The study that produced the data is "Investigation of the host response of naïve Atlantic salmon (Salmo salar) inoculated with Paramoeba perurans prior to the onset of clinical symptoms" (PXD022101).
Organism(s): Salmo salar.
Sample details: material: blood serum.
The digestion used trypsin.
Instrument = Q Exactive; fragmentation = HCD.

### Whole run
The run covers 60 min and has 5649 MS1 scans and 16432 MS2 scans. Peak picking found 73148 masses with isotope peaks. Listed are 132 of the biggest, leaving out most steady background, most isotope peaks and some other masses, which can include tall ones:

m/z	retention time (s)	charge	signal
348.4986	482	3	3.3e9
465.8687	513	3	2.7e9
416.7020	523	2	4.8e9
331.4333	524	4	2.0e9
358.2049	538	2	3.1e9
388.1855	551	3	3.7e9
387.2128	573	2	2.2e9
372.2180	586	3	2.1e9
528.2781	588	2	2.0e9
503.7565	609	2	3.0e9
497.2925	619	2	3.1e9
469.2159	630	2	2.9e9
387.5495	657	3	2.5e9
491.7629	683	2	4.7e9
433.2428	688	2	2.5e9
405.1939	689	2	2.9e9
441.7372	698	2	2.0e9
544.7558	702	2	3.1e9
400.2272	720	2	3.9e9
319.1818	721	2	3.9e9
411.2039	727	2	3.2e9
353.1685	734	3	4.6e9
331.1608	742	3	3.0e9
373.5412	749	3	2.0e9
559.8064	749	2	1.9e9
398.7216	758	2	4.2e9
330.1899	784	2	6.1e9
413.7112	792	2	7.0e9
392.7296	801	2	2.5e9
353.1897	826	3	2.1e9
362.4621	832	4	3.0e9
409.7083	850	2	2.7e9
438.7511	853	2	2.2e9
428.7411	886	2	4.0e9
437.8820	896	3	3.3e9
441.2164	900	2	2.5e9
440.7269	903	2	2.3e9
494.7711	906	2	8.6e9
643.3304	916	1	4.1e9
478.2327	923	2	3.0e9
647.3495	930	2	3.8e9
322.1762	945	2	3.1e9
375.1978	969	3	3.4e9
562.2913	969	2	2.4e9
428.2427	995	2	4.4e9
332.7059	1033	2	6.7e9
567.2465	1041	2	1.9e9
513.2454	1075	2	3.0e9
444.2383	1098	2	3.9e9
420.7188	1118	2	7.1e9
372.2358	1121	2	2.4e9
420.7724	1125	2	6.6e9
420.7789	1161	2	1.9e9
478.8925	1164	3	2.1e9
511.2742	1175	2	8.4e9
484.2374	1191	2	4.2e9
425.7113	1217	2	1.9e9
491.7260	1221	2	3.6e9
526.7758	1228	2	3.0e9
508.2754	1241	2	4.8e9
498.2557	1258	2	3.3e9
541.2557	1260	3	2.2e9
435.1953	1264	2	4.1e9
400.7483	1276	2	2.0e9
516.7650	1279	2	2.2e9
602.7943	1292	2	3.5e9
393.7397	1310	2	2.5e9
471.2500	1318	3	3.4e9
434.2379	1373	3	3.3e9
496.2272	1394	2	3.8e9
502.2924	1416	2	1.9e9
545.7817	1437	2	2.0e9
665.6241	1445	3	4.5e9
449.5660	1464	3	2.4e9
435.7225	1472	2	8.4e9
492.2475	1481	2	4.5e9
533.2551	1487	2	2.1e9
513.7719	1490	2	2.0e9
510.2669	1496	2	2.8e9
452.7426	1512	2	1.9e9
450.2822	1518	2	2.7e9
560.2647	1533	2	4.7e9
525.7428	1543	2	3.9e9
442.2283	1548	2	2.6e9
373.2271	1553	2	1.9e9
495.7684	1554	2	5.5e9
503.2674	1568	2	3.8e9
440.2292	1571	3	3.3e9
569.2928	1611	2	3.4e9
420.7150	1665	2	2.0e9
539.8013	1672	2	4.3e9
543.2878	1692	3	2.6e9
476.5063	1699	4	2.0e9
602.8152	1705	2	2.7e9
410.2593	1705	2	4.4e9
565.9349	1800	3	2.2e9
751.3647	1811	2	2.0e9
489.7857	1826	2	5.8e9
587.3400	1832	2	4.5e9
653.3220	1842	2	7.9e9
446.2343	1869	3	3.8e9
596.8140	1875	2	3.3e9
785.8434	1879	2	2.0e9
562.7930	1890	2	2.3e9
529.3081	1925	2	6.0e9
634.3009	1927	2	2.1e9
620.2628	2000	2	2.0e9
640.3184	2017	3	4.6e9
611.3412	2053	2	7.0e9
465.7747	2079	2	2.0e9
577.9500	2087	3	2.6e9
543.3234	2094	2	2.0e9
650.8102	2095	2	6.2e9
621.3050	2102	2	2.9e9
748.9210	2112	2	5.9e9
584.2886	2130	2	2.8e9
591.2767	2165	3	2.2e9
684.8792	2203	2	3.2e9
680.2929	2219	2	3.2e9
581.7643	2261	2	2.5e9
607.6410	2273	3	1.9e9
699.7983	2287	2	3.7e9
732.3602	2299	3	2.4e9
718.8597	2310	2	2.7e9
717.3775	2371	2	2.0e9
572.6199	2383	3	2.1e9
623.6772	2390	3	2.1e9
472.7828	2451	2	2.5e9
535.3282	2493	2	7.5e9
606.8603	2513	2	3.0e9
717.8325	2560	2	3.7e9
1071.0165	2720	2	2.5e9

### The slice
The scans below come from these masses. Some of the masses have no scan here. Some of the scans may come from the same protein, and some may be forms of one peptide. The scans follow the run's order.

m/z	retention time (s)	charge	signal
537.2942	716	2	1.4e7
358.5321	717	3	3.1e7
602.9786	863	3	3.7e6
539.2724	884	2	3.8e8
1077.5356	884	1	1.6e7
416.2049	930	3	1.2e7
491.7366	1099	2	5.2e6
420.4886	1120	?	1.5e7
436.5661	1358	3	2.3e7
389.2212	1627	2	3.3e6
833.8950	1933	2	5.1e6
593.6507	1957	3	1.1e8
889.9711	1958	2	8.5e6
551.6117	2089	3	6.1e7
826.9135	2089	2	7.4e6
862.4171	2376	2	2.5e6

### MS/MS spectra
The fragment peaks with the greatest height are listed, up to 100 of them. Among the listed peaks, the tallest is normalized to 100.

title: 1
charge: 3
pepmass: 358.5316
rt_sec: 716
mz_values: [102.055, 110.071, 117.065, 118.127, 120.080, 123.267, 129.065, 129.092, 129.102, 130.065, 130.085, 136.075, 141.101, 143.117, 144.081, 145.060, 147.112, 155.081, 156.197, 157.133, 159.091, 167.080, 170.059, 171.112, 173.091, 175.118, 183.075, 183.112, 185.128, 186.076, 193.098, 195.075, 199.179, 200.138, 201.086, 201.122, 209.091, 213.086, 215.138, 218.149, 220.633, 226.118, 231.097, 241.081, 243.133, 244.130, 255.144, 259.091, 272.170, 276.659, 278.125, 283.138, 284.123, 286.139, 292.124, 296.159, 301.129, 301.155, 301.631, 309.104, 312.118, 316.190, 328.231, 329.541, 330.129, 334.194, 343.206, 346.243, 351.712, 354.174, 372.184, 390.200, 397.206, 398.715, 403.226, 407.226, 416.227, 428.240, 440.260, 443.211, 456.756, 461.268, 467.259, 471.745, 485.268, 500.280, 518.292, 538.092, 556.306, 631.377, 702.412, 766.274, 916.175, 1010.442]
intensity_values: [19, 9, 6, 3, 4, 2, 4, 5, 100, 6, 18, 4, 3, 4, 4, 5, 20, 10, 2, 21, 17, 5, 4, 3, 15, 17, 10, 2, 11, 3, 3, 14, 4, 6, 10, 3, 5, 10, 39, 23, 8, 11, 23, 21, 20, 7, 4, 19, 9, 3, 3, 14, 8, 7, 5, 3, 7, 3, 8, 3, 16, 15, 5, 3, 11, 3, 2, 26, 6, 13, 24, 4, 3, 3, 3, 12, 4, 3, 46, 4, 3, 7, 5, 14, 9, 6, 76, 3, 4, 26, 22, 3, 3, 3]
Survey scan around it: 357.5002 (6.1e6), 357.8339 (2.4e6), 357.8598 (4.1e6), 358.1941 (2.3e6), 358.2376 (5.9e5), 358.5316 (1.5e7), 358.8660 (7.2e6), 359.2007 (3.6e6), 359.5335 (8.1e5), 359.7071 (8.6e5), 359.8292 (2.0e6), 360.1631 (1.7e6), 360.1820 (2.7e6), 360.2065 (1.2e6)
Explained peaks: y(1) (147.112), y(2) (218.149), y(3) (346.243), y(4) (461.268), y(5) (518.292), y(6) (631.377), y(6) 2+ (316.190), y(7) (702.412), y(7) 2+ (351.712), y(8) 2+ (416.227), b(2) (243.133), b(4) (443.211), y(1)-H2O (129.102), y(1)-NH3 (130.085), y(2)-H2O (200.138), y(2)-NH3 (201.122), y(3)-H2O (328.231), y(5)-H2O (500.280), y(8)-H2O 2+ (407.226), y(9)-H2O 2+ (471.745), a(2) (215.138), int. LGD (286.139), int. EEA-H2O (312.118), int. EEA (330.129), int. GDKA (372.184), E immonium (102.055)
Suggested sequence: IEEALGDKAK
Est. probability: 99%
Could also be: -
Source protein: a variant or close relative of Beta-enolase (ENO3, B5DGQ7)

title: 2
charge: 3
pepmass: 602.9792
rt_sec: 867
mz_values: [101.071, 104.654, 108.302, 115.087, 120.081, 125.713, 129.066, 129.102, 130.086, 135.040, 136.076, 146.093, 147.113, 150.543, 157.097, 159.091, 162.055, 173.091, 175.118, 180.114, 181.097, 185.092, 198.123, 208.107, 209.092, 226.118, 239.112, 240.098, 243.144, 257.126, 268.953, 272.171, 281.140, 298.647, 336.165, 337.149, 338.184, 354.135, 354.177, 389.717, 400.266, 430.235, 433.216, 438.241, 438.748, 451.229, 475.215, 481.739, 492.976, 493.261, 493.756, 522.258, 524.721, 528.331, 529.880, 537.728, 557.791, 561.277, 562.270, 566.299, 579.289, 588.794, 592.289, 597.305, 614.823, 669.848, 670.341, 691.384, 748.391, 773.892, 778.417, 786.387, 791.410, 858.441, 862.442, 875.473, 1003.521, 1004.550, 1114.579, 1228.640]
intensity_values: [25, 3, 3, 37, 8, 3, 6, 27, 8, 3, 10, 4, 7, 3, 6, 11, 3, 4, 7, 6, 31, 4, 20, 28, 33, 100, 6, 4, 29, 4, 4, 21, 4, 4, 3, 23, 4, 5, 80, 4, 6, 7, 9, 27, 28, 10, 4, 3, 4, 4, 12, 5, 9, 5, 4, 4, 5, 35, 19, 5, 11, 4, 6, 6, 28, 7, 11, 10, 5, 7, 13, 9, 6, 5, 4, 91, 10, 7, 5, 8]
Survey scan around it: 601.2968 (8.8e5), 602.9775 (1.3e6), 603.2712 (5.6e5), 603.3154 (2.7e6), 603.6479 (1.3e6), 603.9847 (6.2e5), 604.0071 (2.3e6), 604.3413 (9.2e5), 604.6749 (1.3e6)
Explained peaks: y(1) (175.118), y(2) (272.171), y(3) (400.266), y(4) (528.331), y(5) (691.384), y(6) (778.417), y(6) 2+ (389.717), y(7) (875.473), y(7) 2+ (438.241), y(8) (1003.521), y(9) 2+ (566.299), y(10) (1228.640), y(10) 2+ (614.823), y(13) 2+ (791.410), b(2) (226.118), b(4) (451.229), b(5) (579.289), y(7)-NH3 (858.441), y(8)-H2O 2+ (493.261), y(8)-NH3 2+ (493.756), y(9)-NH3 2+ (557.791), y(11)-H2O 2+ (669.848), y(11)-NH3 2+ (670.341), b(2)-H2O (208.107), b(2)-NH3 (209.092), b(4)-H2O (433.216), b(5)-H2O (561.277), b(7)-H2O (786.387), a(1) (101.071), a(2) (198.123), precursor-NH3 3+ (597.305), int. PS-CO (157.097), int. PS (185.092), int. QQ (257.126), int. PQQ (354.177), Y immonium (136.076)
Suggested sequence: QPPQQPQQPSYQKPR
Est. probability: 99%
Could also be: -
Source protein: Zona pellucida sperm-binding protein 3 (LOC100380781, A0A1S3KPB9)

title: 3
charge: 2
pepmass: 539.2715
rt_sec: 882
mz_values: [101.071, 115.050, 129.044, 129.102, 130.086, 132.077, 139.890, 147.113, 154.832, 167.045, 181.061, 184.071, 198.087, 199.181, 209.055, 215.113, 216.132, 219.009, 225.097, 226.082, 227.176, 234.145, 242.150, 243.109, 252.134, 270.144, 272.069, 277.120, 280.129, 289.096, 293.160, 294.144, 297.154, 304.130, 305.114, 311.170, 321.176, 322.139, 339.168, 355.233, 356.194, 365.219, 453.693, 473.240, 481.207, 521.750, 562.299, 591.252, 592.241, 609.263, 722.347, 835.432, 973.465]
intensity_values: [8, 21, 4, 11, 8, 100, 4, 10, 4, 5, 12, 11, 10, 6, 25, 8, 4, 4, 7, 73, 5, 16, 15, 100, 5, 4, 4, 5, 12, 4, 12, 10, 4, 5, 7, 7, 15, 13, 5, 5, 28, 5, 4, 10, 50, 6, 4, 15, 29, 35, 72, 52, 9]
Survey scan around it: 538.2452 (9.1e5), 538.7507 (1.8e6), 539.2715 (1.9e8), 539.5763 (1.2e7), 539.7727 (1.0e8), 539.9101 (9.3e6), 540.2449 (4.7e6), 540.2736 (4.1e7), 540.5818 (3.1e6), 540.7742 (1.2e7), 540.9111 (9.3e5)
Explained peaks: y(1) (147.113), y(2) (234.145), y(3) (321.176), y(4) (481.207), y(5) (609.263), y(6) (722.347), y(7) (835.432), b(2) (243.109), b(3) (356.194), y(1)-H2O (129.102), y(1)-NH3 (130.086), y(2)-H2O (216.132), y(5)-H2O (591.252), y(5)-NH3 (592.241), y(8)-H2O 2+ (473.240), b(2)-H2O (225.097), b(2)-NH3 (226.082), b(3)-NH3 (339.168), a(2) (215.113), int. LL-CO (199.181), int. LL (227.176), int. QL (242.150), int. QC[Carbamidomethyl] (289.096), int. QLL (355.233), Q immonium (101.071)
Suggested sequence: NQLLQC[Carbamidomethyl]SSK
Est. probability: 99%
Could also be: -
Source protein: Uncharacterized protein isoform X2 (LOC106605369, A0A1S3RVS8)

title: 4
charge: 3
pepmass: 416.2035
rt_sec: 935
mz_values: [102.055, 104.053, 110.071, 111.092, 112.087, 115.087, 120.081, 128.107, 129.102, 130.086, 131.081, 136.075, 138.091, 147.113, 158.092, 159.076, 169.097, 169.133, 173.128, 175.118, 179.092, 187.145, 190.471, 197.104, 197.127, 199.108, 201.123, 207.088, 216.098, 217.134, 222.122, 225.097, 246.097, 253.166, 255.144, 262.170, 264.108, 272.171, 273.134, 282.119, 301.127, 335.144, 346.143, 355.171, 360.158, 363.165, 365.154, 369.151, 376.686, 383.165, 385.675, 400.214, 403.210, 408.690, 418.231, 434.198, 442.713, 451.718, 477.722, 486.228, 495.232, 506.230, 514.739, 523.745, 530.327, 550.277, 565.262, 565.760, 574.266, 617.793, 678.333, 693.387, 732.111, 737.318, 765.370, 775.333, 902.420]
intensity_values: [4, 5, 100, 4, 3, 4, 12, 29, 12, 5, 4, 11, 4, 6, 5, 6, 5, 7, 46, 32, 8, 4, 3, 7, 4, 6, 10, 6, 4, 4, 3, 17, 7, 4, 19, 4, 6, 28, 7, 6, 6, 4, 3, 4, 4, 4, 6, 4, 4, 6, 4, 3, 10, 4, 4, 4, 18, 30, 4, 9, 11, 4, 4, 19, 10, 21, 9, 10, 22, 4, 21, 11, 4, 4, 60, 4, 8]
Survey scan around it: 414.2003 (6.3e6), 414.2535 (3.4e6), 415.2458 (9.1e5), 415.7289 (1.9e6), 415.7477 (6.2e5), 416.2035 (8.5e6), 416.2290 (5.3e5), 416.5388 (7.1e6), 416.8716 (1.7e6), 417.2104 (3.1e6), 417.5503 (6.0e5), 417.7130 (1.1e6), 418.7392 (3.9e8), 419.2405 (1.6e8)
Explained peaks: y(1) (175.118), y(2) (272.171), y(3) (403.210), y(4) (550.277), y(5) (678.333), y(6) (765.370), y(7) (902.420), y(7) 2+ (451.718), y(8) 2+ (495.232), y(9) 2+ (523.745), y(10) 2+ (574.266), b(2) (201.123), y(1)-NH3 (158.092), y(2)-NH3 (255.144), y(7)-H2O 2+ (442.713), y(8)-H2O 2+ (486.228), y(9)-H2O 2+ (514.739), y(10)-H2O 2+ (565.262), y(10)-NH3 2+ (565.760), a(2) (173.128), int. TG-CO (131.081), int. TG (159.076), int. SH-CO (197.104), int. SH-H2O (207.088), int. SQ (216.098), int. SH (225.097), int. GSH-H2O (264.108), int. GSH (282.119), int. SQF (363.165), int. GSHS (369.151), int. TGSH (383.165), M immonium (104.053), H immonium (110.071), R-NH3 immonium (112.087), F immonium (120.081)
Suggested sequence: VTGSHSQFMPR
Est. probability: 99%
Could also be: -
Source protein: Zona pellucida sperm-binding protein 3 (LOC100380781, A0A1S3KPB9)

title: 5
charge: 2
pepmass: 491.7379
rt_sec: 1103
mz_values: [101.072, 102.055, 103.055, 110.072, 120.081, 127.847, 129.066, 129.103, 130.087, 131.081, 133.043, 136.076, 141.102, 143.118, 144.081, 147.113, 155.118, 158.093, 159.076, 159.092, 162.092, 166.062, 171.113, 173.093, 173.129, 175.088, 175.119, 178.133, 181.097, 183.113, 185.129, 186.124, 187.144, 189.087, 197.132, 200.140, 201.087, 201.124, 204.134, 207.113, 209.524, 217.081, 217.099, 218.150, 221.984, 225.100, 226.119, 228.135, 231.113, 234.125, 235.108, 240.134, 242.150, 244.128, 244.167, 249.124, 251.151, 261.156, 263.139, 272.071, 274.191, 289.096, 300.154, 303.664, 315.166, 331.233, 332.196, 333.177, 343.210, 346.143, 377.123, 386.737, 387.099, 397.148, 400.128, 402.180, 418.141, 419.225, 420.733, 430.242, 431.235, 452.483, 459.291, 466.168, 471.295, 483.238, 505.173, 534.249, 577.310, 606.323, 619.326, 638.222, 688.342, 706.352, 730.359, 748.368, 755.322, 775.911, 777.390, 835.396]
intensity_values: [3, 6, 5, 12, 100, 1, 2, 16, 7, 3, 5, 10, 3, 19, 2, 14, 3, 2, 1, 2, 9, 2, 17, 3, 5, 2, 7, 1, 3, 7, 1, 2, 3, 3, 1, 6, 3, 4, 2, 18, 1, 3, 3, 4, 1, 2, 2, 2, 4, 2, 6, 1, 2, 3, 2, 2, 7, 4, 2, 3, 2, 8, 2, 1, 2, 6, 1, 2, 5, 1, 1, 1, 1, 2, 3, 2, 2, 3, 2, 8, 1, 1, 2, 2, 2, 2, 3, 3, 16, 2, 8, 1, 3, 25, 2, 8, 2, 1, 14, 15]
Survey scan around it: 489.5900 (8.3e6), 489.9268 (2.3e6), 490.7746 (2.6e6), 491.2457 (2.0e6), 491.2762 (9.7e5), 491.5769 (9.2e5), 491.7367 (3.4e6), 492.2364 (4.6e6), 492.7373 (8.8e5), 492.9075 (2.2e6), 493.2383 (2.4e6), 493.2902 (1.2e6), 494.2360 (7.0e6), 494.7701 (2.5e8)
Explained peaks: y(1) (147.113), y(2) (244.167), y(4) (459.291), y(5) (619.326), y(6) (748.368), y(7) (835.396), b(2) (235.108), y(1)-H2O (129.103), y(1)-NH3 (130.087), y(6)-H2O (730.359), b(2)-H2O (217.099), b(3)-H2O (346.143), a(2) (207.113), E immonium (102.055), F immonium (120.081), C(cam) immonium (133.043)
Suggested sequence: FSEC[Carbamidomethyl]KSPK
Est. probability: 99%
Could also be: -
Source protein: Membrane progestin receptor gamma-B isoform X1 (LOC106595196, A0ABM3CG28)

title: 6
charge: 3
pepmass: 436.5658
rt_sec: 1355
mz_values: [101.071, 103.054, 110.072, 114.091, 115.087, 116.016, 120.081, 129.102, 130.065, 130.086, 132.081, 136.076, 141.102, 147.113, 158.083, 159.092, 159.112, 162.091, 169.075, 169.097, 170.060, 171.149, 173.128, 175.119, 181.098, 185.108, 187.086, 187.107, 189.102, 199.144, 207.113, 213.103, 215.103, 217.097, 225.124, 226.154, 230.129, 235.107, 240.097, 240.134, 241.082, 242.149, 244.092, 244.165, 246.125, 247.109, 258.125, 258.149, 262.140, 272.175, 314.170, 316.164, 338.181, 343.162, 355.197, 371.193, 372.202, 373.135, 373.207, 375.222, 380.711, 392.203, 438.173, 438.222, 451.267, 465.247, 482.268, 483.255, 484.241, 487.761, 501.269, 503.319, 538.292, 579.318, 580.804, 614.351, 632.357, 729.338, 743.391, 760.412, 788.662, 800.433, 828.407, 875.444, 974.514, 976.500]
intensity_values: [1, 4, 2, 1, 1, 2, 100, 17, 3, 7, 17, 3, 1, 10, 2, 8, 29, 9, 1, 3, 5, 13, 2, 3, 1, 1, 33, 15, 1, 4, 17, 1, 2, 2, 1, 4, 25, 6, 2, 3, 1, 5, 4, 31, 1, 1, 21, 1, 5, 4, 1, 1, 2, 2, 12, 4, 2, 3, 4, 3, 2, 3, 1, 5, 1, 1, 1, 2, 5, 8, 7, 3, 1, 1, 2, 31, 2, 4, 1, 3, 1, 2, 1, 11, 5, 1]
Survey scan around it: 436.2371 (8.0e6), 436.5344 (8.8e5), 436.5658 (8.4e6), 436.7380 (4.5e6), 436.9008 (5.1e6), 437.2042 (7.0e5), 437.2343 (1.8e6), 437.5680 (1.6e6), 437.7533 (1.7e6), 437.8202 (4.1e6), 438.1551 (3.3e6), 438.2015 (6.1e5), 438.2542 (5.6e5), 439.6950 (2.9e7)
Explained peaks: y(1) (147.113), y(2) (262.140), y(3) (375.222), y(4) (503.319), y(5) (632.357), y(6) (760.412), y(6) 2+ (380.711), y(7) (875.444), y(7) 2+ (438.222), y(8) (974.514), y(8) 2+ (487.761), y(10) 2+ (580.804), b(2) (235.107), y(1)-H2O (129.102), y(1)-NH3 (130.086), y(5)-H2O (614.351), y(6)-NH3 (743.391), y(6)-NH3 2+ (372.202), b(2)-H2O (217.097), b(3)-H2O (316.164), a(2) (207.113), int. VVD (314.170), int. VDQ (343.162), int. DQE (373.135), Q immonium (101.071), F immonium (120.081)
Suggested sequence: FSVVDQEKIDK
Est. probability: 99%
Could also be: -
Source protein: a variant or close relative of Beta-enolase (ENO3, B5DGQ7)

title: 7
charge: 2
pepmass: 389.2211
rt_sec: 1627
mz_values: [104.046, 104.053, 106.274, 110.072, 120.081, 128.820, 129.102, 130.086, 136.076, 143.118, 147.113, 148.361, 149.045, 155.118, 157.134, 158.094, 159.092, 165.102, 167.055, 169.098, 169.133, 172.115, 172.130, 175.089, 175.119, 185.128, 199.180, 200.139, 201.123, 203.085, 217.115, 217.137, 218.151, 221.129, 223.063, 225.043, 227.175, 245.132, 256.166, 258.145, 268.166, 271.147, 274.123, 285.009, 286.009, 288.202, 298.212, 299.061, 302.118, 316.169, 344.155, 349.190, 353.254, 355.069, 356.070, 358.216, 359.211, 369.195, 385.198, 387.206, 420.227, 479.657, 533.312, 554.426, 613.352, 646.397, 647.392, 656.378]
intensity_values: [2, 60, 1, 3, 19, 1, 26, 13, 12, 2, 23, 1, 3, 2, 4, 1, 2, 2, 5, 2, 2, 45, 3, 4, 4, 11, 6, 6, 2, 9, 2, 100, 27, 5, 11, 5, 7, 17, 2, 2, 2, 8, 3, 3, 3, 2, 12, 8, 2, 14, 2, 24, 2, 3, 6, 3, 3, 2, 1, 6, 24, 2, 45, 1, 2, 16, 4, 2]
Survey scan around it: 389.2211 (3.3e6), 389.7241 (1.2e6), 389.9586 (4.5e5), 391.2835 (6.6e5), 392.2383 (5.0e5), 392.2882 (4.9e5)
Explained peaks: y(1) (147.113), y(2) (218.151), y(3) (349.190), y(4) (420.227), y(5) (533.312), y(6) (646.397), b(2) (245.132), b(3) (358.216), y(1)-H2O (129.102), y(1)-NH3 (130.086), y(2)-H2O (200.139), y(2)-NH3 (201.123), a(2) (217.137), int. LA-CO (157.134), int. AM-CO (175.089), int. LA (185.128), int. LL-CO (199.180), int. AM (203.085), int. LL (227.175), int. AMA (274.123), int. LLA (298.212), int. LAM (316.169), int. LAMA (387.206), M immonium (104.053)
Suggested sequence: MLLAMAK
Est. probability: 99%
Could also be: -
Source protein: Glucose-6-phosphate isomerase (G6PI, C0H9M4)

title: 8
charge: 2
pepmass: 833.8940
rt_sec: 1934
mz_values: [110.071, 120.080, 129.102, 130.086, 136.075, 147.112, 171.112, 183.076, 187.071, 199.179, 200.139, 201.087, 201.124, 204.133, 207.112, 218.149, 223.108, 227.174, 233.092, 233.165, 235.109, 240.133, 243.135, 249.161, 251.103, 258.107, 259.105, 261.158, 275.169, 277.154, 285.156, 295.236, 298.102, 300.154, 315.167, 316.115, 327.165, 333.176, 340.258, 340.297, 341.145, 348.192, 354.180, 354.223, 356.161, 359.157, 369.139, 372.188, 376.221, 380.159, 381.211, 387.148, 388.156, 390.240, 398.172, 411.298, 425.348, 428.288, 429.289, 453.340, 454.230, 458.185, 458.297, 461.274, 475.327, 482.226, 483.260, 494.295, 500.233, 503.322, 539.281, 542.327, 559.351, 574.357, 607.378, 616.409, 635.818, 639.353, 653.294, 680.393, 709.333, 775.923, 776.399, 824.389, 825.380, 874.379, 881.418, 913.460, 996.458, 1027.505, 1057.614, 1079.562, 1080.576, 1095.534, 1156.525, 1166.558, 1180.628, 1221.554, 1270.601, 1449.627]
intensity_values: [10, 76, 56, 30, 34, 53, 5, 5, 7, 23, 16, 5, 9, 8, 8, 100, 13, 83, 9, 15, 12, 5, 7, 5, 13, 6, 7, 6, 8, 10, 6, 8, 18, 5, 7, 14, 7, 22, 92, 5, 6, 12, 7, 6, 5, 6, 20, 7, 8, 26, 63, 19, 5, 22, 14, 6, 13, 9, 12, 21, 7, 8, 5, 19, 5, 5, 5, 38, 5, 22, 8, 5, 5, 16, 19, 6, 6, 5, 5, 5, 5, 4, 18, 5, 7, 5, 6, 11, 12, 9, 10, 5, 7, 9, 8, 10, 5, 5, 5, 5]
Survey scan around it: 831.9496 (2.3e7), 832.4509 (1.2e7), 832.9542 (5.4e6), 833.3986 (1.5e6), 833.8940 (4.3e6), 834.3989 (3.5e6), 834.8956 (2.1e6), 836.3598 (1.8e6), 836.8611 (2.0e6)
Explained peaks: y(1) (147.112), y(2) (218.149), y(3) (333.176), y(5) (559.351), y(7) (776.399), y(8) (913.460), y(9) (1027.505), y(10) (1156.525), b(2) (251.103), b(3) (398.172), b(10) (1221.554), b(12) (1449.627), y(1)-H2O (129.102), y(1)-NH3 (130.086), y(2)-H2O (200.139), y(2)-NH3 (201.124), y(3)-H2O (315.167), y(5)-NH3 (542.327), b(2)-H2O (233.092), b(3)-H2O (380.159), b(7)-NH3 (874.379), a(2) (223.108), precursor-NH3 2+ (825.380), int. IDA (300.154), int. SFI (348.192), H immonium (110.071), F immonium (120.080), Y immonium (136.075)
Suggested sequence: YSFIENHGC[Carbamidomethyl]LIDAK
Est. probability: 99%
Could also be: -
Source protein: Zona pellucida sperm-binding protein 3 (LOC100380781, A0A1S3KPB9)

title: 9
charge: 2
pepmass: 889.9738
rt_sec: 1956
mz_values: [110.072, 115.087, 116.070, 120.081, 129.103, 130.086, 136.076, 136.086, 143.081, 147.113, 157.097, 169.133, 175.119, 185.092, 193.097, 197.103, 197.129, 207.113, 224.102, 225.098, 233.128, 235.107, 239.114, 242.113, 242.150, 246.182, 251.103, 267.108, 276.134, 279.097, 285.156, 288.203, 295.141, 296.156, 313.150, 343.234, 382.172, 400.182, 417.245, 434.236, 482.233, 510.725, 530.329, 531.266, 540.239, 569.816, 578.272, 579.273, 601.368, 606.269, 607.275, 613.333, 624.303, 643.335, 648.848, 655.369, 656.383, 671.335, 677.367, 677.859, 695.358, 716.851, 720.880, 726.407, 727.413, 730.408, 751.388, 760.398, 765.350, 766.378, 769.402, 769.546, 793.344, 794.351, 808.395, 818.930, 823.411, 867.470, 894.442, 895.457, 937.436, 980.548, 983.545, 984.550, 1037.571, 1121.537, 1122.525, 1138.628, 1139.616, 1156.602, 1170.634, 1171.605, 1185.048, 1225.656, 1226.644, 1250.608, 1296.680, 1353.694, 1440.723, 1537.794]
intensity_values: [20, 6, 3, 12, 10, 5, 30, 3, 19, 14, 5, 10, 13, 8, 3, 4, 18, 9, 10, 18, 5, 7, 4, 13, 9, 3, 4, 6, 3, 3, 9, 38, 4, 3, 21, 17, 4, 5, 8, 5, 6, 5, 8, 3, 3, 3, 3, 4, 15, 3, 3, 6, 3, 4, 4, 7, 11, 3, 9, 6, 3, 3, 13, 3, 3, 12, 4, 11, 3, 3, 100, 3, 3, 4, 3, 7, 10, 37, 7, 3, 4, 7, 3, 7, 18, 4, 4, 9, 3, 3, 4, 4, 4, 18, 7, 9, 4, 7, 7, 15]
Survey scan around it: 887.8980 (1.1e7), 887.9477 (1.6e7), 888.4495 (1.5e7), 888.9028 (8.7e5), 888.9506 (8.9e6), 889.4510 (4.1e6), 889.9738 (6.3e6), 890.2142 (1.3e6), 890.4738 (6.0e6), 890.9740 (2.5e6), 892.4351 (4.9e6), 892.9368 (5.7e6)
Explained peaks: y(1) (175.119), y(2) (288.203), y(3) (417.245), y(4) (530.329), y(5) (601.368), y(6) (730.408), y(7) (867.470), y(8) (980.548), y(9) (1037.571), y(10) (1138.628), y(10) 2+ (569.816), y(11) (1225.656), y(11) 2+ (613.333), y(12) (1296.680), y(12) 2+ (648.848), y(13) (1353.694), y(13) 2+ (677.367), y(14) (1440.723), y(14) 2+ (720.880), y(15) (1537.794), y(15) 2+ (769.402), y(16) 2+ (818.930), b(2) (143.081), b(3) (242.150), y(15)-H2O 2+ (760.398), a(2) (115.087), int. PS-CO (157.097), int. VP-CO (169.133), int. PS (185.092), int. VP (197.129), int. PSG-H2O (224.102), int. HE-CO (239.114), int. PSG (242.113), int. HE (267.108), int. PSGA (313.150), int. PSGAS (400.182), H immonium (110.072)
Suggested sequence: AAVPSGASTGIHEALELR
Est. probability: 99%
Could also be: -
Source protein: a variant or close relative of Beta-enolase (ENO3, B5DGQ7)

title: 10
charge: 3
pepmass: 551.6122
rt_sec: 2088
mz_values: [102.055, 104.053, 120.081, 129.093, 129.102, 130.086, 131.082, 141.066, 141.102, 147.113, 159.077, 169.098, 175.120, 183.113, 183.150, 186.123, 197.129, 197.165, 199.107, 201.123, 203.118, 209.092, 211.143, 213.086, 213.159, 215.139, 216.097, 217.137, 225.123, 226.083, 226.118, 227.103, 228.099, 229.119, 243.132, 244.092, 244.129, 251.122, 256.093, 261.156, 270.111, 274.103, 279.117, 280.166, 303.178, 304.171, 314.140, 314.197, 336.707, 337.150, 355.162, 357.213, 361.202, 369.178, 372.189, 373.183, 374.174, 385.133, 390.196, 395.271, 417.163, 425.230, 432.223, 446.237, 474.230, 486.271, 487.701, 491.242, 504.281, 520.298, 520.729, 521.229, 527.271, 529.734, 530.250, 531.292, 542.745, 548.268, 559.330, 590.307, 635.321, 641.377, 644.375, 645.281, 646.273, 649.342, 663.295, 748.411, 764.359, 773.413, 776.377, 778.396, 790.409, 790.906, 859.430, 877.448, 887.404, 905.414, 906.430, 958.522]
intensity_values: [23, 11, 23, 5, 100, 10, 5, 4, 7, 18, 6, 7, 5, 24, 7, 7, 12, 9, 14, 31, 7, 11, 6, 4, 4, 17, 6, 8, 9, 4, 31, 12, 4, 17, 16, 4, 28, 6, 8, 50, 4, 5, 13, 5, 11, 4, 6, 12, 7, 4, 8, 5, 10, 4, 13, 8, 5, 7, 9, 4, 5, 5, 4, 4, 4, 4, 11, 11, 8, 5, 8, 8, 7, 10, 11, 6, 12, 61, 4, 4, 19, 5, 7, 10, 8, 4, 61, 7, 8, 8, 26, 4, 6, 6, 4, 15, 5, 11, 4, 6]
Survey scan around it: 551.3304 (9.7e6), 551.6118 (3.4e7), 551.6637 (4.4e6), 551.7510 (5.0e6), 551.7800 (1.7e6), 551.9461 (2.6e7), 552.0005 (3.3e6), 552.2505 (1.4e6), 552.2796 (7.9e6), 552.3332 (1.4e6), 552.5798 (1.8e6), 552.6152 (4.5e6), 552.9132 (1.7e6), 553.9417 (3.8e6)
Explained peaks: y(1) (147.113), y(2) (261.156), y(2) 2+ (131.082), y(3) (390.196), y(4) (491.242), y(5) (548.268), y(6) (663.295), y(7) (776.377), y(8) (905.414), b(2) (229.119), b(3) (357.213), b(4) (504.281), b(5) (635.321), b(6) (748.411), b(7) (877.448), y(1)-H2O (129.102), y(1)-NH3 (130.086), y(2)-NH3 (244.129), y(3)-H2O (372.189), y(5)-H2O (530.250), y(6)-H2O (645.281), y(6)-NH3 (646.273), y(8)-H2O (887.404), b(4)-H2O (486.271), b(7)-H2O (859.430), a(2) (201.123), int. GT-H2O (141.066), int. GT (159.077), int. LE-CO (215.139), int. EN-CO (216.097), int. LE-H2O (225.123), int. EN-H2O (226.083), int. LE (243.132), int. EN (244.092), int. FM-CO (251.122), int. DGT-H2O (256.093), int. DGT (274.103), int. FM (279.117), int. MLE (374.174), int. KFML (520.298), E immonium (102.055), M immonium (104.053), F immonium (120.081)
Suggested sequence: IDKFMLELDGTENK
Est. probability: 99%
Could also be: -
Source protein: a variant or close relative of Beta-enolase (ENO3, B5DGQ7)

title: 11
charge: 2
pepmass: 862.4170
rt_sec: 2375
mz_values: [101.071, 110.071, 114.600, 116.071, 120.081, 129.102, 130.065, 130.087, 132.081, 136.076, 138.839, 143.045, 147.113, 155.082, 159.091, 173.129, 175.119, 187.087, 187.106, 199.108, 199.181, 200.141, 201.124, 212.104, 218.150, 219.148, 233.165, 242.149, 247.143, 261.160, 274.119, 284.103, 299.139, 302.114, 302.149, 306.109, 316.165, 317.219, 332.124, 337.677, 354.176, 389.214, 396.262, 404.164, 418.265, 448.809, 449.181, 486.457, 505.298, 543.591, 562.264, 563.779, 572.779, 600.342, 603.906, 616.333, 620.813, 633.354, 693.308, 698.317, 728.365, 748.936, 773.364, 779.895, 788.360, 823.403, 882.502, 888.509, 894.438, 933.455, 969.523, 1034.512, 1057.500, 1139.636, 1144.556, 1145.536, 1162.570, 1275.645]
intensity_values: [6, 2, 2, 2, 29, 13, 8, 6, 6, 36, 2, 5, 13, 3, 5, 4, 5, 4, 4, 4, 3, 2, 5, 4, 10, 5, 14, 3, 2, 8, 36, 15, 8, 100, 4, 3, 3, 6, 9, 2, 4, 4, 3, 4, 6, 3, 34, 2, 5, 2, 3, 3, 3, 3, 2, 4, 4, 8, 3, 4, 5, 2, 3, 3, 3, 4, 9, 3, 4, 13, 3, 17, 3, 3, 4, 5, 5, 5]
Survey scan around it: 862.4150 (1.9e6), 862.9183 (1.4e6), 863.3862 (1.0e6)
Explained peaks: y(1) (147.113), y(2) (218.150), y(3) (317.219), y(4) (418.265), y(5) (505.298), y(6) (633.354), y(9) (933.455), y(10) (1034.512), y(11) (1162.570), y(12) (1275.645), b(2) (302.114), b(3) (449.181), b(4) (562.264), y(1)-H2O (129.102), y(1)-NH3 (130.087), y(2)-H2O (200.141), y(2)-NH3 (201.124), y(6)-NH3 (616.333), y(11)-H2O (1144.556), y(11)-NH3 (1145.536), y(11)-H2O 2+ (572.779), b(2)-H2O (284.103), b(6)-H2O (773.364), a(2) (274.119), int. FL-CO (233.165), int. LQ (242.149), int. FL (261.160), Q immonium (101.071), F immonium (120.081), W immonium (159.091)
Suggested sequence: DWFLQTANDQSTVAK
Est. probability: 99%
Could also be: -
Source protein: Glucose-6-phosphate isomerase (G6PI, C0H9M4)

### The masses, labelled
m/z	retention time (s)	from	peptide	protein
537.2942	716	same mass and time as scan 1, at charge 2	IEEALGDKAK	a variant or close relative of ENO3
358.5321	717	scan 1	IEEALGDKAK	a variant or close relative of ENO3
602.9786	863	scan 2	QPPQQPQQPSYQKPR	Zona pellucida sperm-binding protein 3 (A0A1S3KPB9)
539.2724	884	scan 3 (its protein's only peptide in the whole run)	NQLLQC[Carbamidomethyl]SSK	Uncharacterized protein isoform X2 (A0A1S3RVS8) (rests on one peptide)
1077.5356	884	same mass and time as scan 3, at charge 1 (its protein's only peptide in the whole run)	NQLLQC[Carbamidomethyl]SSK	Uncharacterized protein isoform X2 (A0A1S3RVS8) (rests on one peptide)
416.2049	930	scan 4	VTGSHSQFMPR	Zona pellucida sperm-binding protein 3 (A0A1S3KPB9)
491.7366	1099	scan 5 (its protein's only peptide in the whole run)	FSEC[Carbamidomethyl]KSPK	Membrane progestin receptor gamma-B isoform X1 (A0ABM3CG28) (rests on one peptide)
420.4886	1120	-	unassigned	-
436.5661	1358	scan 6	FSVVDQEKIDK	a variant or close relative of ENO3
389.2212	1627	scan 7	MLLAMAK	G6PI
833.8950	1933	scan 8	YSFIENHGC[Carbamidomethyl]LIDAK	Zona pellucida sperm-binding protein 3 (A0A1S3KPB9)
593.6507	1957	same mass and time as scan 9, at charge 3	AAVPSGASTGIHEALELR	a variant or close relative of ENO3
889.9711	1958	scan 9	AAVPSGASTGIHEALELR	a variant or close relative of ENO3
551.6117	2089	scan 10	IDKFMLELDGTENK	a variant or close relative of ENO3
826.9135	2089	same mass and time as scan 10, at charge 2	IDKFMLELDGTENK	a variant or close relative of ENO3
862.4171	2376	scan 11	DWFLQTANDQSTVAK	G6PI

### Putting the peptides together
- Scans 1, 6, 9 and 10: 4 peptides of Beta-enolase (ENO3, B5DGQ7) or of its close relatives.
- Scans 2, 4 and 8: 3 peptides of Zona pellucida sperm-binding protein 3 (LOC100380781, A0A1S3KPB9). These scans cover residues 41-55 and 288-312 of its 437 residues.
- Scans 7 and 11: 2 peptides of Glucose-6-phosphate isomerase (G6PI, C0H9M4). These scans cover residues 66-72 and 226-240 of its 553 residues.